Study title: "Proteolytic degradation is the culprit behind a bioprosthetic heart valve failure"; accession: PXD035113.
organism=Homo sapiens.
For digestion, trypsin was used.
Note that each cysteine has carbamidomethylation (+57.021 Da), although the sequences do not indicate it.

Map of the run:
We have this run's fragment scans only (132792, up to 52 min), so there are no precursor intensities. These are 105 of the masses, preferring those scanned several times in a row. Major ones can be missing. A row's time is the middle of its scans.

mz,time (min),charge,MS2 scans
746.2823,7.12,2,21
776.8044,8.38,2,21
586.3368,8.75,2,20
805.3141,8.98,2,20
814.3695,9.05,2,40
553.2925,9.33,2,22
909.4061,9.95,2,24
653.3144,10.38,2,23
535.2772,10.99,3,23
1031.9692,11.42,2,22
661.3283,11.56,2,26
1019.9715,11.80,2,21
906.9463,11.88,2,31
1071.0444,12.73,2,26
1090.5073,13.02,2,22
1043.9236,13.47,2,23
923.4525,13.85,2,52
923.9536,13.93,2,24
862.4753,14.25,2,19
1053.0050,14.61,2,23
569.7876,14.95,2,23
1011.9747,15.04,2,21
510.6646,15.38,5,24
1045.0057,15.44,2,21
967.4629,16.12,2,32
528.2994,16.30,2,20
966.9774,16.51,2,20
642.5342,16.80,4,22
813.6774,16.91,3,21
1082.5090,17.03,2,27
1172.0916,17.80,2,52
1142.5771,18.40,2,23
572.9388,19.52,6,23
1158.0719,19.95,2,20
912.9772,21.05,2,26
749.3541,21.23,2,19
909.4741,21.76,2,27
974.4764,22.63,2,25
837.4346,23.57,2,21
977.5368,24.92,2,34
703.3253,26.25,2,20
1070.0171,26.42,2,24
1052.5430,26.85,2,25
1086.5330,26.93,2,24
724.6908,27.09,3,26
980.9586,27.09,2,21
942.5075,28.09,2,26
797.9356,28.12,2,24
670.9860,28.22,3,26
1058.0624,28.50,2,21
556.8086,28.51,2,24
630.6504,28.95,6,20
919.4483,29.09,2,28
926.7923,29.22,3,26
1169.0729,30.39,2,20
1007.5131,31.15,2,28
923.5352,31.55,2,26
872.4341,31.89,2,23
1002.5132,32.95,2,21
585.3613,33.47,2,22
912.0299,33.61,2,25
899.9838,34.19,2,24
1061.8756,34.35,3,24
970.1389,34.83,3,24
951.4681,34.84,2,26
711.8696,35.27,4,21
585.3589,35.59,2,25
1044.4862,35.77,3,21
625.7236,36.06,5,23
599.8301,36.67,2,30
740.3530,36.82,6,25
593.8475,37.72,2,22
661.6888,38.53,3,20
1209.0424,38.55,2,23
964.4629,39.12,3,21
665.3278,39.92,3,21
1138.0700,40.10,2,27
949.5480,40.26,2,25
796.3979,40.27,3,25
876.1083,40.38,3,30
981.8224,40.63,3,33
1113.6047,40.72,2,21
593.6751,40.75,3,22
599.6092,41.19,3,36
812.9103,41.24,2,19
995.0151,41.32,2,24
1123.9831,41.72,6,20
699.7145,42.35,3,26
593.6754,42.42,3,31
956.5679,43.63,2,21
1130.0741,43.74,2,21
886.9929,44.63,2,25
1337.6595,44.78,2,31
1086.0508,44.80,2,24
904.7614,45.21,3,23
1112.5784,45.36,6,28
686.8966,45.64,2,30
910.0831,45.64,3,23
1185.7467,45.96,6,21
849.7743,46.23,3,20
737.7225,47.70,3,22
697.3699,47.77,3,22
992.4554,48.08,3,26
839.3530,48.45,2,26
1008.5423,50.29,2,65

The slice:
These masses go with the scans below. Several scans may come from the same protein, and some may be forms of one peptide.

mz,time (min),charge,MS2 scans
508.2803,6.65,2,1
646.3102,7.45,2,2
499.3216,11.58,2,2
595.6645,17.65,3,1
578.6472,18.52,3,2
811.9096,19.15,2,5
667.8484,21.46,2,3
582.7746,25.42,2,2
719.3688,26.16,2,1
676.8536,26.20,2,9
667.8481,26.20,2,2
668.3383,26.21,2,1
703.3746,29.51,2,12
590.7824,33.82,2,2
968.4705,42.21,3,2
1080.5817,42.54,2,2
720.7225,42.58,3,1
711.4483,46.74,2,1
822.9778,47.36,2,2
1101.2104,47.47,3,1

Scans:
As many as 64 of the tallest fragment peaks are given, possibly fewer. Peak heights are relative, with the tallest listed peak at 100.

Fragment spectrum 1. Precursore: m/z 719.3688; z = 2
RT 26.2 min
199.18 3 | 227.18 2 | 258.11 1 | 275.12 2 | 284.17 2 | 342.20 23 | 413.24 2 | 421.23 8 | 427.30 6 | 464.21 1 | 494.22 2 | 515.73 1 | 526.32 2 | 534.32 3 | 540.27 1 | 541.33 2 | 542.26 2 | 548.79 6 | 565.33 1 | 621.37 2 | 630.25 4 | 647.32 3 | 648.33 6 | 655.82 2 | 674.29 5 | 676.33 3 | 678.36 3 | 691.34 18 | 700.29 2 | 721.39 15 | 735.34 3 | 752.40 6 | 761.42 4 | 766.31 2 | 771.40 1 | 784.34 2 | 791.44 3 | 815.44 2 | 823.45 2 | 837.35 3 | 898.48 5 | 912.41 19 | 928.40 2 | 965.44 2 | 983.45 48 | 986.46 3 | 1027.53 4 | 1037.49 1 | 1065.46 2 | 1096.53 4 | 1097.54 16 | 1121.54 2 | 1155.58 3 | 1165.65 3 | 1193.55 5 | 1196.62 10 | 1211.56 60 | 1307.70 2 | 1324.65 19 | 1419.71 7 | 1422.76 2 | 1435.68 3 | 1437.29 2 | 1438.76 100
Labelled peaks:
* 284.17 = y2
* 421.23 = y3
* 534.32 = y4
* 752.40 = y5
* 912.41 = y6
* 983.45 = y7
* 1096.53 = y8
* 1211.56 = y9
* 1324.65 = y10
* 227.18 = b2
* 342.20 = b3
* 526.32 = b5
* 735.34 = y5-NH3
* 540.27 = y8-NH3++
* 1193.55 = y9-H2O
* 199.18 = a2
* 275.12 = internal HH
* 413.24 = internal LDIA
Peptide call: LLDIACW(+31.99)IHHK
Confidence: high
Competing matches: none found
From: Cathepsin D (CTSD, P07339)

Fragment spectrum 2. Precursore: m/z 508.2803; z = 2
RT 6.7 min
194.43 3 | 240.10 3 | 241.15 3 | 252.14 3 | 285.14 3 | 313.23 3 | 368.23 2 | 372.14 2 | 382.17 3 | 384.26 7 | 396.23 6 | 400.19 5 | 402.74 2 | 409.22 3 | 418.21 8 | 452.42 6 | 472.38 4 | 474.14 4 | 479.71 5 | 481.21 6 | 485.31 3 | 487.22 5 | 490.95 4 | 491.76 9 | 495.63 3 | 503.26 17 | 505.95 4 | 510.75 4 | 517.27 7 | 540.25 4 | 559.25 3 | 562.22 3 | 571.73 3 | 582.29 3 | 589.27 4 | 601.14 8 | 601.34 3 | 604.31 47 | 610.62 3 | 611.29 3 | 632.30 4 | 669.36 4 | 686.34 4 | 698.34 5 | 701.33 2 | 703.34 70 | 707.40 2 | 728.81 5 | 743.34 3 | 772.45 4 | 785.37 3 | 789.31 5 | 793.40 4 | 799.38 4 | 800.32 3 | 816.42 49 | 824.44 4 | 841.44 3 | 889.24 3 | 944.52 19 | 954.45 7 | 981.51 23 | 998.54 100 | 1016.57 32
Labelled peaks:
* 503.26 = y4
* 252.14 = y4++
* 632.30 = y5
* 703.34 = y6
* 816.42 = y7
* 944.52 = y8
* 313.23 = b3
* 384.26 = b4
* 841.44 = b8
Peptide call: AKLAEQAER
Confidence: very high
Competing matches: none found
From: 14-3-3 protein zeta/delta (YWHAZ, P63104) (or a close relative)

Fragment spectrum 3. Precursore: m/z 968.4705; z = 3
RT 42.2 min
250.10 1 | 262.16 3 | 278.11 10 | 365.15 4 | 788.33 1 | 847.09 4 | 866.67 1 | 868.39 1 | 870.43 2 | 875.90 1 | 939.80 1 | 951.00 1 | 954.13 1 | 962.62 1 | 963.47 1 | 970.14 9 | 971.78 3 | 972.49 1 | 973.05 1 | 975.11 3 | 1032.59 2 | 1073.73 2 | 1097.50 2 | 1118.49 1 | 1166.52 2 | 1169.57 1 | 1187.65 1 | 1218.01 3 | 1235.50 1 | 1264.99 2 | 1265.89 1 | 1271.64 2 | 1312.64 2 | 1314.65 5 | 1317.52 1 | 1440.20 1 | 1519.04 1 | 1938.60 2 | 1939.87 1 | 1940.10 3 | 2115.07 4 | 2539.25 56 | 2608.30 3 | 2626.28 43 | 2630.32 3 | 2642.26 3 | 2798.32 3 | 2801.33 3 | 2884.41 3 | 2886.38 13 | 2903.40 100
Labelled peaks: -
Peptide call: not identified

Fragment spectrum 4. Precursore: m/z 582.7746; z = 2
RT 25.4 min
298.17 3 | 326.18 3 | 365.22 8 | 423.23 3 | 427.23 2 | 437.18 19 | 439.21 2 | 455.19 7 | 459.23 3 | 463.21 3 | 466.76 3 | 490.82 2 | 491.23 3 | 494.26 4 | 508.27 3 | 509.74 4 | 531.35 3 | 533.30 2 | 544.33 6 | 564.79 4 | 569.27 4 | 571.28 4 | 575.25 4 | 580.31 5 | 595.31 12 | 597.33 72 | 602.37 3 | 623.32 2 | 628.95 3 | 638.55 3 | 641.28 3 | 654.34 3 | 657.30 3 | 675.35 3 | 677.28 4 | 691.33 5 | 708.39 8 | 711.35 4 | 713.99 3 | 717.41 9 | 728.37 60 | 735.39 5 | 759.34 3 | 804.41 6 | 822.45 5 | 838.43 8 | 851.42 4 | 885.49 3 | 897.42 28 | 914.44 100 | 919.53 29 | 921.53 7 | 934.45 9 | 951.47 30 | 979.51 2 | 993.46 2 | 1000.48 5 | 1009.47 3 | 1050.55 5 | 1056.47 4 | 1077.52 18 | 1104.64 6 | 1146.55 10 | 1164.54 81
Labelled peaks:
* 597.33 = y4
* 728.37 = y5
* 914.44 = y6
* 1077.52 = y7
* 437.18 = b3
* 580.31 = y4-NH3
* 897.42 = y6-NH3
* 1164.54 = prec
* 455.19 = internal WMH
Peptide call: SYWMHWVR
Confidence: high
Competing matches: none found
From: Immunoglobulin heavy variable 3-74 (IGHV3-74, A0A0B4J1X5)

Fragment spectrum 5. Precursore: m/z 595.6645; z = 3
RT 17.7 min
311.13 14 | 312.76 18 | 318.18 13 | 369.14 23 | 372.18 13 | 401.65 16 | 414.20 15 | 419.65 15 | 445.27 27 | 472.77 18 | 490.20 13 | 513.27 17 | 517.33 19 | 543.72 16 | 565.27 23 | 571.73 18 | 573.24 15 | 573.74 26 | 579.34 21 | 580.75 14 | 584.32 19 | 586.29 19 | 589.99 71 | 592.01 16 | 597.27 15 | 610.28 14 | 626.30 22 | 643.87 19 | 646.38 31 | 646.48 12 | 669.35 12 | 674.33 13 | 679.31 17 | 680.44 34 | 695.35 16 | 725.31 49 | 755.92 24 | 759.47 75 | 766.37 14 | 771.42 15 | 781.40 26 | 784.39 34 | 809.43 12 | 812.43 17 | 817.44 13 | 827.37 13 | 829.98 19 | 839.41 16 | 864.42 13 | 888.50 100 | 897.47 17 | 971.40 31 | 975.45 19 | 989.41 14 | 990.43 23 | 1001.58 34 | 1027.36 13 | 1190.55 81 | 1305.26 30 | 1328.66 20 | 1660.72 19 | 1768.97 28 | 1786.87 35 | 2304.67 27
Labelled peaks:
* 517.33 = y4
* 646.38 = y5
* 759.47 = y6
* 888.50 = y7
* 1001.58 = y8
* 513.27 = b4
* 784.39 = b7
* 897.47 = b8
* 755.92 = y13-H2O++
* 695.35 = b6-H2O
* 766.37 = b7-H2O
* 589.99 = prec-NH3+++
* 372.18 = internal ELE
Peptide call: QKQQEAALELEELKK
Confidence: high
Competing matches: none found
From: Caldesmon (CALD1, Q05682)

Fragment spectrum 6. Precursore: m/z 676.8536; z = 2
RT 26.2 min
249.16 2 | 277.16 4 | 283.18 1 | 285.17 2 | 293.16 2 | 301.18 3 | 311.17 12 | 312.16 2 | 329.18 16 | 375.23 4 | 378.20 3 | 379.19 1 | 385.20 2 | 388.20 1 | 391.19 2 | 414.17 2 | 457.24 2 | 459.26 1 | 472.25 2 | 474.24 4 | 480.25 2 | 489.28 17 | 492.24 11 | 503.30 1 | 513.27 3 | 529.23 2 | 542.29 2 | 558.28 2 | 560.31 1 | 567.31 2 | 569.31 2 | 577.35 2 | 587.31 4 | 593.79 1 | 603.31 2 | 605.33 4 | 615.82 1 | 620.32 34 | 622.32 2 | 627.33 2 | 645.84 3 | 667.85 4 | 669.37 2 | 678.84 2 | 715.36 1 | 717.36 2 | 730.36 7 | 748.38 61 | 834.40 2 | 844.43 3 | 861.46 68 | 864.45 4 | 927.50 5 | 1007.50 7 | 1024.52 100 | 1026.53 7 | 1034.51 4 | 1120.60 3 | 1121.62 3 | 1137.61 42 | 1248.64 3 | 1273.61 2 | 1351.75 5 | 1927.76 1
Labelled peaks:
* 375.23 = y3
* 489.28 = y4
* 620.32 = y5
* 748.38 = y6
* 861.46 = y7
* 1024.52 = y8
* 1137.61 = y9
* 569.31 = y9++
* 329.18 = b3
* 492.24 = b4
* 605.33 = b5
* 472.25 = y4-NH3
* 730.36 = y6-H2O
* 844.43 = y7-NH3
* 1007.50 = y8-NH3
* 560.31 = y9-H2O++
* 311.17 = b3-H2O
* 312.16 = b3-NH3
* 474.24 = b4-H2O
* 587.31 = b5-H2O
* 667.85 = prec-H2O++
* 249.16 = internal LY-CO
* 277.16 = internal LY
* 378.20 = internal TLY
Peptide call: NTLYLQMNSLR
Confidence: very high
Competing matches: none found
From: Immunoglobulin heavy variable 3-74 (IGHV3-74, A0A0B4J1X5) (or a close relative)

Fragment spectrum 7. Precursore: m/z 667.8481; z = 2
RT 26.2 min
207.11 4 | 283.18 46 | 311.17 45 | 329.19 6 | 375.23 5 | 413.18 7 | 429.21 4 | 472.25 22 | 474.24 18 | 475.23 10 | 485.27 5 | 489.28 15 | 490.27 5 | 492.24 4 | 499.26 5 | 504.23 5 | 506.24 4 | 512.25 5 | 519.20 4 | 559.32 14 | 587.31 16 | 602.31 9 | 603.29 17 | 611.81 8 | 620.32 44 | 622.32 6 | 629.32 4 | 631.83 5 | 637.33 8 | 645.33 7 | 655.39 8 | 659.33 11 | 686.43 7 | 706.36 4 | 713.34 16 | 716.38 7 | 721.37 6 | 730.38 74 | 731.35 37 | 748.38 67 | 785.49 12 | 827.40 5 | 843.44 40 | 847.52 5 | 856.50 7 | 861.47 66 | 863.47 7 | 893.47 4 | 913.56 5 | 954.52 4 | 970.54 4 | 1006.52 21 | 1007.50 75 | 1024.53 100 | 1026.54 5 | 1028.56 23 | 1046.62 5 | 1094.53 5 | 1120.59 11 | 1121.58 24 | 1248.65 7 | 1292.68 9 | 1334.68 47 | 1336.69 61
Against scan 6, the neutral mass is about 18.01 Da lighter. Shared peaks include that scan's y3, y4, y5, y6, y7 and y8. Shifted by that mass: that scan's b3 to 311.17, b4 to 474.24, b5 to 587.31.
Labelled peaks:
* 375.23 = y3
* 489.28 = y4
* 620.32 = y5
* 748.38 = y6
* 861.47 = y7
* 1024.53 = y8
* 311.17 = b3
* 474.24 = b4
* 587.31 = b5
* 472.25 = y4-NH3
* 602.31 = y5-H2O
* 603.29 = y5-NH3
* 730.38 = y6-H2O
* 731.35 = y6-NH3
* 843.44 = y7-H2O
* 1006.52 = y8-H2O
* 1007.50 = y8-NH3
* 1120.59 = y9-NH3
* 283.18 = a3
* 559.32 = a5
* 659.33 = prec-NH3++
* 1334.68 = prec
Peptide call: NT(-18.01)LYLQMNSLR
Confidence: high
Competing matches: none found
From: Immunoglobulin heavy variable 3-74 (IGHV3-74, A0A0B4J1X5) (or a close relative)

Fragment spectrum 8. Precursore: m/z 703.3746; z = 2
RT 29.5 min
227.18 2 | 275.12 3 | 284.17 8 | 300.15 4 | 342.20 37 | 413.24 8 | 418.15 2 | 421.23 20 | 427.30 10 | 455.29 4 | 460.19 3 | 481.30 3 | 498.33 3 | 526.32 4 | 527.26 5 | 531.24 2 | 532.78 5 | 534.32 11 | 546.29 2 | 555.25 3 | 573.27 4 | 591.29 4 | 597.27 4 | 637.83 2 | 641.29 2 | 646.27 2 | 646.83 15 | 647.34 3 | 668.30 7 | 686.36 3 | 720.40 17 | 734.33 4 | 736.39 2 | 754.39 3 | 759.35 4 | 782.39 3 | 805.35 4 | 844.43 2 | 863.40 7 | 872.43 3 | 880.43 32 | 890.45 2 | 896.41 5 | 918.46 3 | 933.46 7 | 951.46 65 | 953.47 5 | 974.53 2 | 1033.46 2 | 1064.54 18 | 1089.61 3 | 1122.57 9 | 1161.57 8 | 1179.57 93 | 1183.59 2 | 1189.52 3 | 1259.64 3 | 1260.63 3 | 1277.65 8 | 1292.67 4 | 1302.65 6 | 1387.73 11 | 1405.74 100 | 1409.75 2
Compared with scan 1, the neutral mass is about 31.99 Da lighter. The peaks in common include that scan's b2, b3, b5, y2, y3 and y4. Moved by the same mass: that scan's y5 to 720.40, y6 to 880.43, y7 to 951.46, y8 to 1064.54, y9 to 1179.57.
Labelled peaks:
* 284.17 = y2
* 421.23 = y3
* 534.32 = y4
* 720.40 = y5
* 880.43 = y6
* 951.46 = y7
* 1064.54 = y8
* 532.78 = y8++
* 1179.57 = y9
* 1292.67 = y10
* 646.83 = y10++
* 227.18 = b2
* 342.20 = b3
* 455.29 = b4
* 526.32 = b5
* 686.36 = b6
* 872.43 = b7
* 1122.57 = b9
* 1259.64 = b10
* 863.40 = y6-NH3
* 1161.57 = y9-H2O
* 637.83 = y10-H2O++
* 427.30 = a4
* 498.33 = a5
* 1405.74 = prec
* 275.12 = internal HH
* 300.15 = internal DIA
* 413.24 = internal LDIA
* 460.19 = internal DIAC
* 531.24 = internal IACW
Peptide call: LLDIACWIHHK
Confidence: very high
Competing matches: none found
From: Cathepsin D (CTSD, P07339)

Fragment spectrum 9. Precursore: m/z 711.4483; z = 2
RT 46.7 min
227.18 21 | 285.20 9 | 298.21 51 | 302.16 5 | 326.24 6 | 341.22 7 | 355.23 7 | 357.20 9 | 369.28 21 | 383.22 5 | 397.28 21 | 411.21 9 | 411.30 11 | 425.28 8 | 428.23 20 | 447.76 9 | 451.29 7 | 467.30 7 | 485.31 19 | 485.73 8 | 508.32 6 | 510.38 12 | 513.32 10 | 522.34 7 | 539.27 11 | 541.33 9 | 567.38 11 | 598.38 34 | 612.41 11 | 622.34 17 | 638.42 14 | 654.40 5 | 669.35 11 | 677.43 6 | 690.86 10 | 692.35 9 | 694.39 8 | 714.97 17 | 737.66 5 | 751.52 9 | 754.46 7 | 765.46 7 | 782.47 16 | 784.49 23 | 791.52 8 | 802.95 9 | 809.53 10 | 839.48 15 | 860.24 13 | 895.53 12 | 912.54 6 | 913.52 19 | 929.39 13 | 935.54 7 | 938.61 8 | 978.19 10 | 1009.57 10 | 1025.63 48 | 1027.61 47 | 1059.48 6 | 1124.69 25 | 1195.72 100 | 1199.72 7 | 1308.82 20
Labelled peaks:
* 485.31 = y4
* 598.38 = y5
* 784.49 = y6
* 912.54 = y7
* 1025.63 = y8
* 513.32 = y8++
* 1124.69 = y9
* 1195.72 = y10
* 1308.82 = y11
* 227.18 = b2
* 298.21 = b3
* 397.28 = b4
* 638.42 = b6
* 467.30 = y4-H2O
* 341.22 = internal VLQ
* 428.23 = internal LQW
Peptide call: ILAVLQWLQLPK
Confidence: very high
Competing matches: none found
From: Ectonucleotide pyrophosphatase/phosphodiesterase family member 1 (ENPP1, P22413)

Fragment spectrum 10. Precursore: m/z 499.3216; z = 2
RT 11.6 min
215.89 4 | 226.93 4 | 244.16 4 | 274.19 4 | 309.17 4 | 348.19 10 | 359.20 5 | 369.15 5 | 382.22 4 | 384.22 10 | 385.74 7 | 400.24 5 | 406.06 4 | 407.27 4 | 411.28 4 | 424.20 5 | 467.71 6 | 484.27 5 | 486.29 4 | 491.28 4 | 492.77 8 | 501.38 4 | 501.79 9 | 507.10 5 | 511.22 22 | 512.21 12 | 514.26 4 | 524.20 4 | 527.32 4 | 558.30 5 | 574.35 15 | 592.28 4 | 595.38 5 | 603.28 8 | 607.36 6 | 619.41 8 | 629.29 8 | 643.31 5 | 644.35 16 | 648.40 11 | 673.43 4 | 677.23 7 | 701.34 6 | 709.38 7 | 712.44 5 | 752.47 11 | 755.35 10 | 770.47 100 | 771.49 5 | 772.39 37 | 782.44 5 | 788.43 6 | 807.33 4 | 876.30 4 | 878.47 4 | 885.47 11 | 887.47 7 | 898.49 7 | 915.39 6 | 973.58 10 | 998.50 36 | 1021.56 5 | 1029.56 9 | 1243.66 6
Labelled peaks:
* 348.19 = y3
* 574.35 = y5
* 673.43 = y6
* 770.47 = y7
* 385.74 = y7++
* 752.47 = y7-H2O
* 407.27 = b4-NH3
Peptide call: VKPVLLNSK
Confidence: high
Competing matches: none found
From: Epidermal growth factor receptor substrate 15 (EPS15, P42566)

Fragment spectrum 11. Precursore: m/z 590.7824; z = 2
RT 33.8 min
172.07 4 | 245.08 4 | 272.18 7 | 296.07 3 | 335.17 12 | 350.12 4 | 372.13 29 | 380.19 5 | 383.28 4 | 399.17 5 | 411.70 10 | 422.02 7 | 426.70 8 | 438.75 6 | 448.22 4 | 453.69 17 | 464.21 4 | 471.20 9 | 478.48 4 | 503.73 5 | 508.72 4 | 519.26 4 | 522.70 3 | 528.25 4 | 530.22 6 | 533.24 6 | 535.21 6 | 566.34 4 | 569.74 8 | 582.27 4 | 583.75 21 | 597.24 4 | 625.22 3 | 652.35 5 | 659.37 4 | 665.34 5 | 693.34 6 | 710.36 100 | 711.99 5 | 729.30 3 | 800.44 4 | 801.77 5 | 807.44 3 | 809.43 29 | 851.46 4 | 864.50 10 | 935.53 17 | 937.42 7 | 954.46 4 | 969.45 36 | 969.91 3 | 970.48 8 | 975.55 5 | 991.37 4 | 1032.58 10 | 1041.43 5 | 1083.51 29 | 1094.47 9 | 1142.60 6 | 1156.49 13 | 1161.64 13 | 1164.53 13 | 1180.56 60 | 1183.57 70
Labelled peaks:
* 710.36 = y6
* 809.43 = y7
* 969.45 = y8
* 1083.51 = y9
* 372.13 = b3
* 471.20 = b4
* 693.34 = y6-NH3
* 582.27 = prec-NH3++
* 1180.56 = prec
Peptide call: PNCVPSFGFR
Confidence: moderate
Competing matches: none found
From: Integrin beta-5 (ITGB5, P18084), if the peptide is right

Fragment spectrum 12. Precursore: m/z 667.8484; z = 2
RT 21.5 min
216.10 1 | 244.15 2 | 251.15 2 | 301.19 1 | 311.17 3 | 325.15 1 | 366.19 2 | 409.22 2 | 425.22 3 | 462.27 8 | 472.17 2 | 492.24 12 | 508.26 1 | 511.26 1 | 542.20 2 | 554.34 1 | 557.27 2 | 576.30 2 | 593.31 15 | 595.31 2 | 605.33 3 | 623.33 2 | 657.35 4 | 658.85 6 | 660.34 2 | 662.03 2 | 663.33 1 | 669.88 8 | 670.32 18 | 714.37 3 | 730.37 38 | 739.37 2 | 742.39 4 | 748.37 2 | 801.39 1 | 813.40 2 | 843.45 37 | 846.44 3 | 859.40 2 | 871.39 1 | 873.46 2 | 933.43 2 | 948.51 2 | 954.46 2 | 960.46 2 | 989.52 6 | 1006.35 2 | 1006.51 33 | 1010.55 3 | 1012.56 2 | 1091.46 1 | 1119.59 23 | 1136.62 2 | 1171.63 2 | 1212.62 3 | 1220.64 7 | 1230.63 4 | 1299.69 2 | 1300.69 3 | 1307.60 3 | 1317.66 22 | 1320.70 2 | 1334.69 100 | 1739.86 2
Against scan 6, the neutral mass is about 18.01 Da lighter. Shared peaks include that scan's b4 and b5. Moved by the same mass: scan 6's y6 to 730.37, y7 to 843.45, y8 to 1006.51, y9 to 1119.59.
Labelled peaks:
* 730.37 = y6
* 843.45 = y7
* 1006.51 = y8
* 1119.59 = y9
* 1220.64 = y10
* 216.10 = b2
* 492.24 = b4
* 605.33 = b5
* 311.17 = b3-H2O
* 960.46 = b8-H2O
* 301.19 = a3
* 658.85 = prec-H2O++
* 1334.69 = prec
Peptide call: NTLYLQMNS(-18.01)LR
Confidence: moderate
Competing matches: none found
From: Immunoglobulin heavy variable 3-74 (IGHV3-74, A0A0B4J1X5) (or a close relative), if the peptide is right

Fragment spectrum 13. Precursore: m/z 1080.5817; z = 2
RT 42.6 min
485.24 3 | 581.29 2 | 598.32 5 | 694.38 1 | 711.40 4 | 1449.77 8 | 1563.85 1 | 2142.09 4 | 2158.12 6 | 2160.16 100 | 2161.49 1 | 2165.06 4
Labelled peaks:
* 1449.77 = y12
* 485.24 = b4
* 598.32 = b5
* 711.40 = b6
* 581.29 = b5-NH3
* 694.38 = b6-NH3
* 2160.16 = prec
Peptide call: NQEILIPTHFFIVLTSCK
Confidence: low
Competing matches: none found
From: Ectonucleotide pyrophosphatase/phosphodiesterase family member 1 (ENPP1, P22413), if the peptide is right

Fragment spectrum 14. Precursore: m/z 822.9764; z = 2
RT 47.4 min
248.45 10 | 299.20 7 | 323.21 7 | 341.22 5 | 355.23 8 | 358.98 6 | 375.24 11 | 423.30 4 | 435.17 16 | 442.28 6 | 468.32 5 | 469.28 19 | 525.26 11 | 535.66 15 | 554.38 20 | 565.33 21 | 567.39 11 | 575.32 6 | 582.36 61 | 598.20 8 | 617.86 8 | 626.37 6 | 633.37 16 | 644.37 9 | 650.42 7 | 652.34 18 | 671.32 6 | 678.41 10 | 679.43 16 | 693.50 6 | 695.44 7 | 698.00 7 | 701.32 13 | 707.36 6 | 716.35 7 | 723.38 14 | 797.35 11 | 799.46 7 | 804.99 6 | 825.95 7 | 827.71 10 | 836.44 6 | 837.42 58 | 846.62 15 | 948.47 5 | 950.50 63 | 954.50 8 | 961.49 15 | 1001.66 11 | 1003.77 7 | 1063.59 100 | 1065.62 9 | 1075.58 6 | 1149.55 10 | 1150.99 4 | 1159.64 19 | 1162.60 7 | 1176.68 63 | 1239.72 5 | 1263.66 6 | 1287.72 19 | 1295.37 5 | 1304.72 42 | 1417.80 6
Labelled peaks:
* 375.24 = y3
* 652.34 = y5
* 723.38 = y6
* 837.42 = y7
* 950.50 = y8
* 1063.59 = y9
* 1176.68 = y10
* 1304.72 = y11
* 1417.80 = y12
* 341.22 = b3
* 469.28 = b4
* 582.36 = b5
* 695.44 = b6
* 1159.64 = y10-NH3
* 1287.72 = y11-NH3
* 323.21 = b3-H2O
* 565.33 = b5-NH3
* 678.41 = b6-NH3
* 355.23 = internal IIQ
* 468.32 = internal IIQL
Peptide call: NIIQLIINAYNSIR
Confidence: very high
Competing matches: none found
From: Integrin beta-5 (ITGB5, P18084)

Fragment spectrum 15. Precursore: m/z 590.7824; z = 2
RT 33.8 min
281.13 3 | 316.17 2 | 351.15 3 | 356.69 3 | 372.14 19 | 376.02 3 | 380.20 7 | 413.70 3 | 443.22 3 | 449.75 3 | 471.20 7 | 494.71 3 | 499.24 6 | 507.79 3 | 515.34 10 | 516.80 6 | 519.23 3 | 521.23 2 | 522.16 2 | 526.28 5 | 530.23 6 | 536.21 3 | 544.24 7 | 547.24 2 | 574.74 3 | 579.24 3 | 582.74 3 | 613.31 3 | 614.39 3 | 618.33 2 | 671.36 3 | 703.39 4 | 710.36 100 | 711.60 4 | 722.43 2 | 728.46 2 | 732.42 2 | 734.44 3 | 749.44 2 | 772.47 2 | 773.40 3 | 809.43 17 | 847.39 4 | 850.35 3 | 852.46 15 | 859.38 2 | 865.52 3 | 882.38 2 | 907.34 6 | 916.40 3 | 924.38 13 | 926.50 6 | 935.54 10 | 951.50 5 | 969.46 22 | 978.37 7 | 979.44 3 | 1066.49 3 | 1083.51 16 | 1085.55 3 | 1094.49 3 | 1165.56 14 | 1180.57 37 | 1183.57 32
Labelled peaks:
* 526.28 = y4
* 613.31 = y5
* 710.36 = y6
* 809.43 = y7
* 969.46 = y8
* 1083.51 = y9
* 372.14 = b3
* 471.20 = b4
* 859.38 = b8
* 1066.49 = y9-NH3
Peptide call: PNCVPSFGFR
Confidence: very high
Competing matches: none found
From: Integrin beta-5 (ITGB5, P18084)

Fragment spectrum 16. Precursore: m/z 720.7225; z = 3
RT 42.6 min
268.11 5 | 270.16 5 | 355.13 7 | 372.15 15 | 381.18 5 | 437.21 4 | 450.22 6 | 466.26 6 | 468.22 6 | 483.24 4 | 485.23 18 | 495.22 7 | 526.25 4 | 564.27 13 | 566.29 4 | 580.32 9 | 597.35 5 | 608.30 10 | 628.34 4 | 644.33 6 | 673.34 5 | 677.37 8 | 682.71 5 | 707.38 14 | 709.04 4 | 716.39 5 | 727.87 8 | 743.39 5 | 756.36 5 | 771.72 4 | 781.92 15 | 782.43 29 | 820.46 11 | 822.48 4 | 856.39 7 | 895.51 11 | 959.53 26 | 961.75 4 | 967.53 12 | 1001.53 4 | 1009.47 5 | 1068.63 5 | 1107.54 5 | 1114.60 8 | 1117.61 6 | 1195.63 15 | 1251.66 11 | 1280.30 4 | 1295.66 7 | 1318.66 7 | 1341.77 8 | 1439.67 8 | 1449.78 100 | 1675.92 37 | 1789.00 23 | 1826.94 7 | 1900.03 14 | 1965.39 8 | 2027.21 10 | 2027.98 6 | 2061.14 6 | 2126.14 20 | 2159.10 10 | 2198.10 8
Labelled peaks:
* 495.22 = y4
* 608.30 = y5
* 707.38 = y6
* 820.46 = y7
* 967.53 = y8
* 1114.60 = y9
* 1251.66 = y10
* 1449.78 = y12
* 781.92 = y13++
* 1675.92 = y14
* 1789.00 = y15
* 959.53 = y16++
* 682.71 = y17+++
* 372.15 = b3
* 485.23 = b4
* 716.39 = y12-H2O++
* 1900.03 = y16-H2O
* 355.13 = b3-NH3
* 580.32 = b5-H2O
* 743.39 = internal PTHFFI
Peptide call: NQEILIPTHFFIVLTSCK
Confidence: very high
Competing matches: none found
From: Ectonucleotide pyrophosphatase/phosphodiesterase family member 1 (ENPP1, P22413)

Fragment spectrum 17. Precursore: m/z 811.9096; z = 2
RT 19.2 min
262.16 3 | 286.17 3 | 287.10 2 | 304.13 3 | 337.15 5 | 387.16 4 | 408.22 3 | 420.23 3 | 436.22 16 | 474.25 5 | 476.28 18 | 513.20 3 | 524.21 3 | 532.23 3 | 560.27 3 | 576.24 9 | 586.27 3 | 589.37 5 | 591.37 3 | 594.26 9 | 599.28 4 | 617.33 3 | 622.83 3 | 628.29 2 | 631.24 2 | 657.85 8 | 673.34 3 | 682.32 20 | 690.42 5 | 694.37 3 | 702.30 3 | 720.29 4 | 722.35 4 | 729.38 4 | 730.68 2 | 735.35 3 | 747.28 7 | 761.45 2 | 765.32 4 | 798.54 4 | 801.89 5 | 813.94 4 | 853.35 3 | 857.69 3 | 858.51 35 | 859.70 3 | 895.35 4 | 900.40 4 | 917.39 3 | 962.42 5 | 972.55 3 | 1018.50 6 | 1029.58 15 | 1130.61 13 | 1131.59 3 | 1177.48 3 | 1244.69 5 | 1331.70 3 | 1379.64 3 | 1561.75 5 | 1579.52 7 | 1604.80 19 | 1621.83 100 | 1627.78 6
Labelled peaks:
* 476.28 = y4
* 589.37 = y5
* 690.42 = y6
* 761.45 = y7
* 1130.61 = y11
* 622.83 = y12++
* 1331.70 = y13
* 729.38 = y15-H2O++
Peptide call: FSGSNPGNTATLTISR
Confidence: high
Competing matches: none found
From: Immunoglobulin lambda variable 3-12 (IGLV3-12, A0A075B6K2)

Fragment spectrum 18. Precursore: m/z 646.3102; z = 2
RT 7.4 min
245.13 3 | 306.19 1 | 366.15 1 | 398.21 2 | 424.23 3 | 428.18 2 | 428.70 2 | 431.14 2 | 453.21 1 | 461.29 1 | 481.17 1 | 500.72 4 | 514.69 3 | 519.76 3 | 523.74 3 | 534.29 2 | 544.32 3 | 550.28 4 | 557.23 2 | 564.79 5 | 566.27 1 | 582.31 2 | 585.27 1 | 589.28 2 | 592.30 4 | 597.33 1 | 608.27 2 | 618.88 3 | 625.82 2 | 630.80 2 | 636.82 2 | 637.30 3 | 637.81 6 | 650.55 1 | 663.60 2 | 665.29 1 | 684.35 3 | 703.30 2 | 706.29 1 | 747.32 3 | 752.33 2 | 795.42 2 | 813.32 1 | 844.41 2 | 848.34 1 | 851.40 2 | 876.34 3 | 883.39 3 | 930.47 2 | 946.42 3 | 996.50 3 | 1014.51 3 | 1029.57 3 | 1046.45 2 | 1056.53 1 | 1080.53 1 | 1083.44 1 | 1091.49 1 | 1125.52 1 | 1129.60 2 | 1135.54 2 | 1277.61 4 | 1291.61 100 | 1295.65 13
Labelled peaks:
* 597.33 = y5
* 684.35 = y6
* 1014.51 = y9
* 564.79 = y10++
* 608.27 = b5
* 883.39 = b8
* 1046.45 = b9
* 523.74 = b9++
* 795.42 = y7-NH3
* 398.21 = y7-NH3++
* 996.50 = y9-H2O
* 637.30 = prec-H2O++
* 637.81 = prec-NH3++
Peptide call: YNSDKSSTYVK
Confidence: high
Competing matches: none found
From: Cathepsin D (CTSD, P07339)

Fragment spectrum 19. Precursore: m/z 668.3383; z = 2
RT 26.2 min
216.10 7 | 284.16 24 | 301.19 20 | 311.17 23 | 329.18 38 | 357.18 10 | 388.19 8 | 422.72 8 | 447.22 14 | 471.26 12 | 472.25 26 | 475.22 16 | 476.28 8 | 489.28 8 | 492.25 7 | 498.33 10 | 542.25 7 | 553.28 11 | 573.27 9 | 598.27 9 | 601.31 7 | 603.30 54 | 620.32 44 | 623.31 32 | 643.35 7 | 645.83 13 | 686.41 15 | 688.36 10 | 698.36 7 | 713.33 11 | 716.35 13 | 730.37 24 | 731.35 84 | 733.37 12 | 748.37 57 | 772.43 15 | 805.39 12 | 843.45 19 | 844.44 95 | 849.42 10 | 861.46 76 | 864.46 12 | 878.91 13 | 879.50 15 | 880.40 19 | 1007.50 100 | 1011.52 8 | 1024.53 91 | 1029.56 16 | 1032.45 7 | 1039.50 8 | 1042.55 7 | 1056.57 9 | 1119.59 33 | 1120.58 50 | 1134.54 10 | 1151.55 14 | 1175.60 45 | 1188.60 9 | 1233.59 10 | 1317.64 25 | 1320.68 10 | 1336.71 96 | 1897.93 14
Labelled peaks: -
Peptide call: no peptide assigned

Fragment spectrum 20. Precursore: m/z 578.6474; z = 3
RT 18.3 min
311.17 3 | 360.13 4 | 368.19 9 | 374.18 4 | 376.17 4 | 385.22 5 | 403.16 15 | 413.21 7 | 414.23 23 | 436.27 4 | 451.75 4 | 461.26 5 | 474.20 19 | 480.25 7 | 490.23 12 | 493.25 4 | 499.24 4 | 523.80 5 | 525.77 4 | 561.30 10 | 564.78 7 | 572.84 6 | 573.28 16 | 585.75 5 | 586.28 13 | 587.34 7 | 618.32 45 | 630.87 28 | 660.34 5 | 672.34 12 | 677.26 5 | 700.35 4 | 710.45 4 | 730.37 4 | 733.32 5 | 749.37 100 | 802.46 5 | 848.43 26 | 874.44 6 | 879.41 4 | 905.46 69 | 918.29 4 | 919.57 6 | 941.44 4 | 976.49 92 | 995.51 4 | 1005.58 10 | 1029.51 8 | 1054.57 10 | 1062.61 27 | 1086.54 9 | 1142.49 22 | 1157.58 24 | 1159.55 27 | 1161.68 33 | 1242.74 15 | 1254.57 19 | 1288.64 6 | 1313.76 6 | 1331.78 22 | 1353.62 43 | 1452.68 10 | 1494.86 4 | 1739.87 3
Labelled peaks:
* 710.45 = y6
* 1005.58 = y9
* 1062.61 = y10
* 1161.68 = y11
* 630.87 = y12++
* 1331.78 = y13
* 1494.86 = y14
* 403.16 = b3
* 474.20 = b4
* 573.28 = b5
* 672.34 = b6
* 1242.74 = y12-H2O
* 1313.76 = y13-H2O
Peptide call: (-18.01)-EQYAVVGHSAHIVTLK
Confidence: low
Competing matches: none found
From: Attractin (ATRN, O75882), if the peptide is right

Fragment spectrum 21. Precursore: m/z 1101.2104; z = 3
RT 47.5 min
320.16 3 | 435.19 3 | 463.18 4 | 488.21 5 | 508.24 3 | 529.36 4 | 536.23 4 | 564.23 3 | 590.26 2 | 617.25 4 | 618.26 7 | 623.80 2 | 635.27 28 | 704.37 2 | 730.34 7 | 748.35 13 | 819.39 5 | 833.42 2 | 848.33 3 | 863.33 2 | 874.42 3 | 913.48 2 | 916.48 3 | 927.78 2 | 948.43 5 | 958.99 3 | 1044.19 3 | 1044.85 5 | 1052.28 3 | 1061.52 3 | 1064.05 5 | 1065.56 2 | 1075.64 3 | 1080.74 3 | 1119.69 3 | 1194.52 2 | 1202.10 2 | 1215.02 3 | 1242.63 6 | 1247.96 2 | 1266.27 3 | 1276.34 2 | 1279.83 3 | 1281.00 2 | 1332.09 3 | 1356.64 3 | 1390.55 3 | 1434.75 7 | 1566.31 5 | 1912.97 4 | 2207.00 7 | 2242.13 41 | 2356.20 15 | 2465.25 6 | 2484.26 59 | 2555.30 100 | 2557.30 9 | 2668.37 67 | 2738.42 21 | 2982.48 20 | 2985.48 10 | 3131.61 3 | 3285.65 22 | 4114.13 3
Labelled peaks:
* 2738.42 = y24
* 2982.48 = y26
* 320.16 = b3
* 435.19 = b4
* 564.23 = b5
* 635.27 = b6
* 748.35 = b7
* 819.39 = b8
* 948.43 = b9
* 1061.52 = b10
* 2465.25 = y21-H2O
* 617.25 = b6-H2O
* 730.34 = b7-H2O
* 536.23 = a5
* 463.18 = internal AFDE
* 508.24 = internal ESYK
Peptide call: TAFDEAIAELDTLSEESYKDSTLIM(+15.99)Q(-17.03)LLR
Confidence: very low
Competing matches: none found
From: 14-3-3 protein zeta/delta (YWHAZ, P63104), if the peptide is right

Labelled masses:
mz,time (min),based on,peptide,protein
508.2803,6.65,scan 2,AKLAEQAER,YWHAZ (or a close relative)
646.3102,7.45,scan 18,YNSDKSSTYVK,CTSD
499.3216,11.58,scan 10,VKPVLLNSK,EPS15
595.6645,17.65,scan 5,QKQQEAALELEELKK,CALD1
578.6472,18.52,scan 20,(-18.01)-EQYAVVGHSAHIVTLK (only a guess),"ATRN, if the peptide is right"
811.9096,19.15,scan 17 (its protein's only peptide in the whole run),FSGSNPGNTATLTISR,IGLV3-12 (rests on one peptide)
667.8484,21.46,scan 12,NTLYLQMNS(-18.01)LR (uncertain),"IGHV3-74 (or a close relative), if the peptide is right"
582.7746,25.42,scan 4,SYWMHWVR,IGHV3-74
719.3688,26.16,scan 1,LLDIACW(+31.99)IHHK,CTSD
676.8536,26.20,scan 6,NTLYLQMNSLR,IGHV3-74 (or a close relative)
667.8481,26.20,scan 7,NT(-18.01)LYLQMNSLR,IGHV3-74 (or a close relative)
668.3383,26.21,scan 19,unknown,-
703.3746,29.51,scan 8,LLDIACWIHHK,CTSD
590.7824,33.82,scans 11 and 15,PNCVPSFGFR,ITGB5
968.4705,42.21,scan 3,unknown,-
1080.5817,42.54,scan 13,NQEILIPTHFFIVLTSCK (uncertain),"ENPP1, if the peptide is right"
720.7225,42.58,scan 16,NQEILIPTHFFIVLTSCK,ENPP1
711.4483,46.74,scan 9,ILAVLQWLQLPK,ENPP1
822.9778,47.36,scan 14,NIIQLIINAYNSIR,ITGB5
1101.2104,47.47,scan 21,TAFDEAIAELDTLSEESYKDSTLIM(+15.99)Q(-17.03)LLR (only a guess),"YWHAZ, if the peptide is right"

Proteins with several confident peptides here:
- Scans 1, 8 and 18: 2 peptides of Cathepsin D (CTSD, P07339). These scans cover residues 112-133 of its 412 residues.
- Scans 4, 6 and 7: 2 peptides of Immunoglobulin heavy variable 3-74 (IGHV3-74, A0A0B4J1X5). These scans cover residues 50-57 and 96-106 of its 117 residues. 1 of the peptides could also come from a close relative. Scan 12 may belong here too.
- Scans 9 and 16: 2 peptides of Ectonucleotide pyrophosphatase/phosphodiesterase family member 1 (ENPP1, P22413). These scans cover residues 350-361 and 822-839 of its 925 residues. Scan 13 may belong here too.
- Scans 14 and 15: 2 peptides of Integrin beta-5 (ITGB5, P18084). These scans cover residues 209-218 and 366-379 of its 799 residues. Scan 11 may belong here too.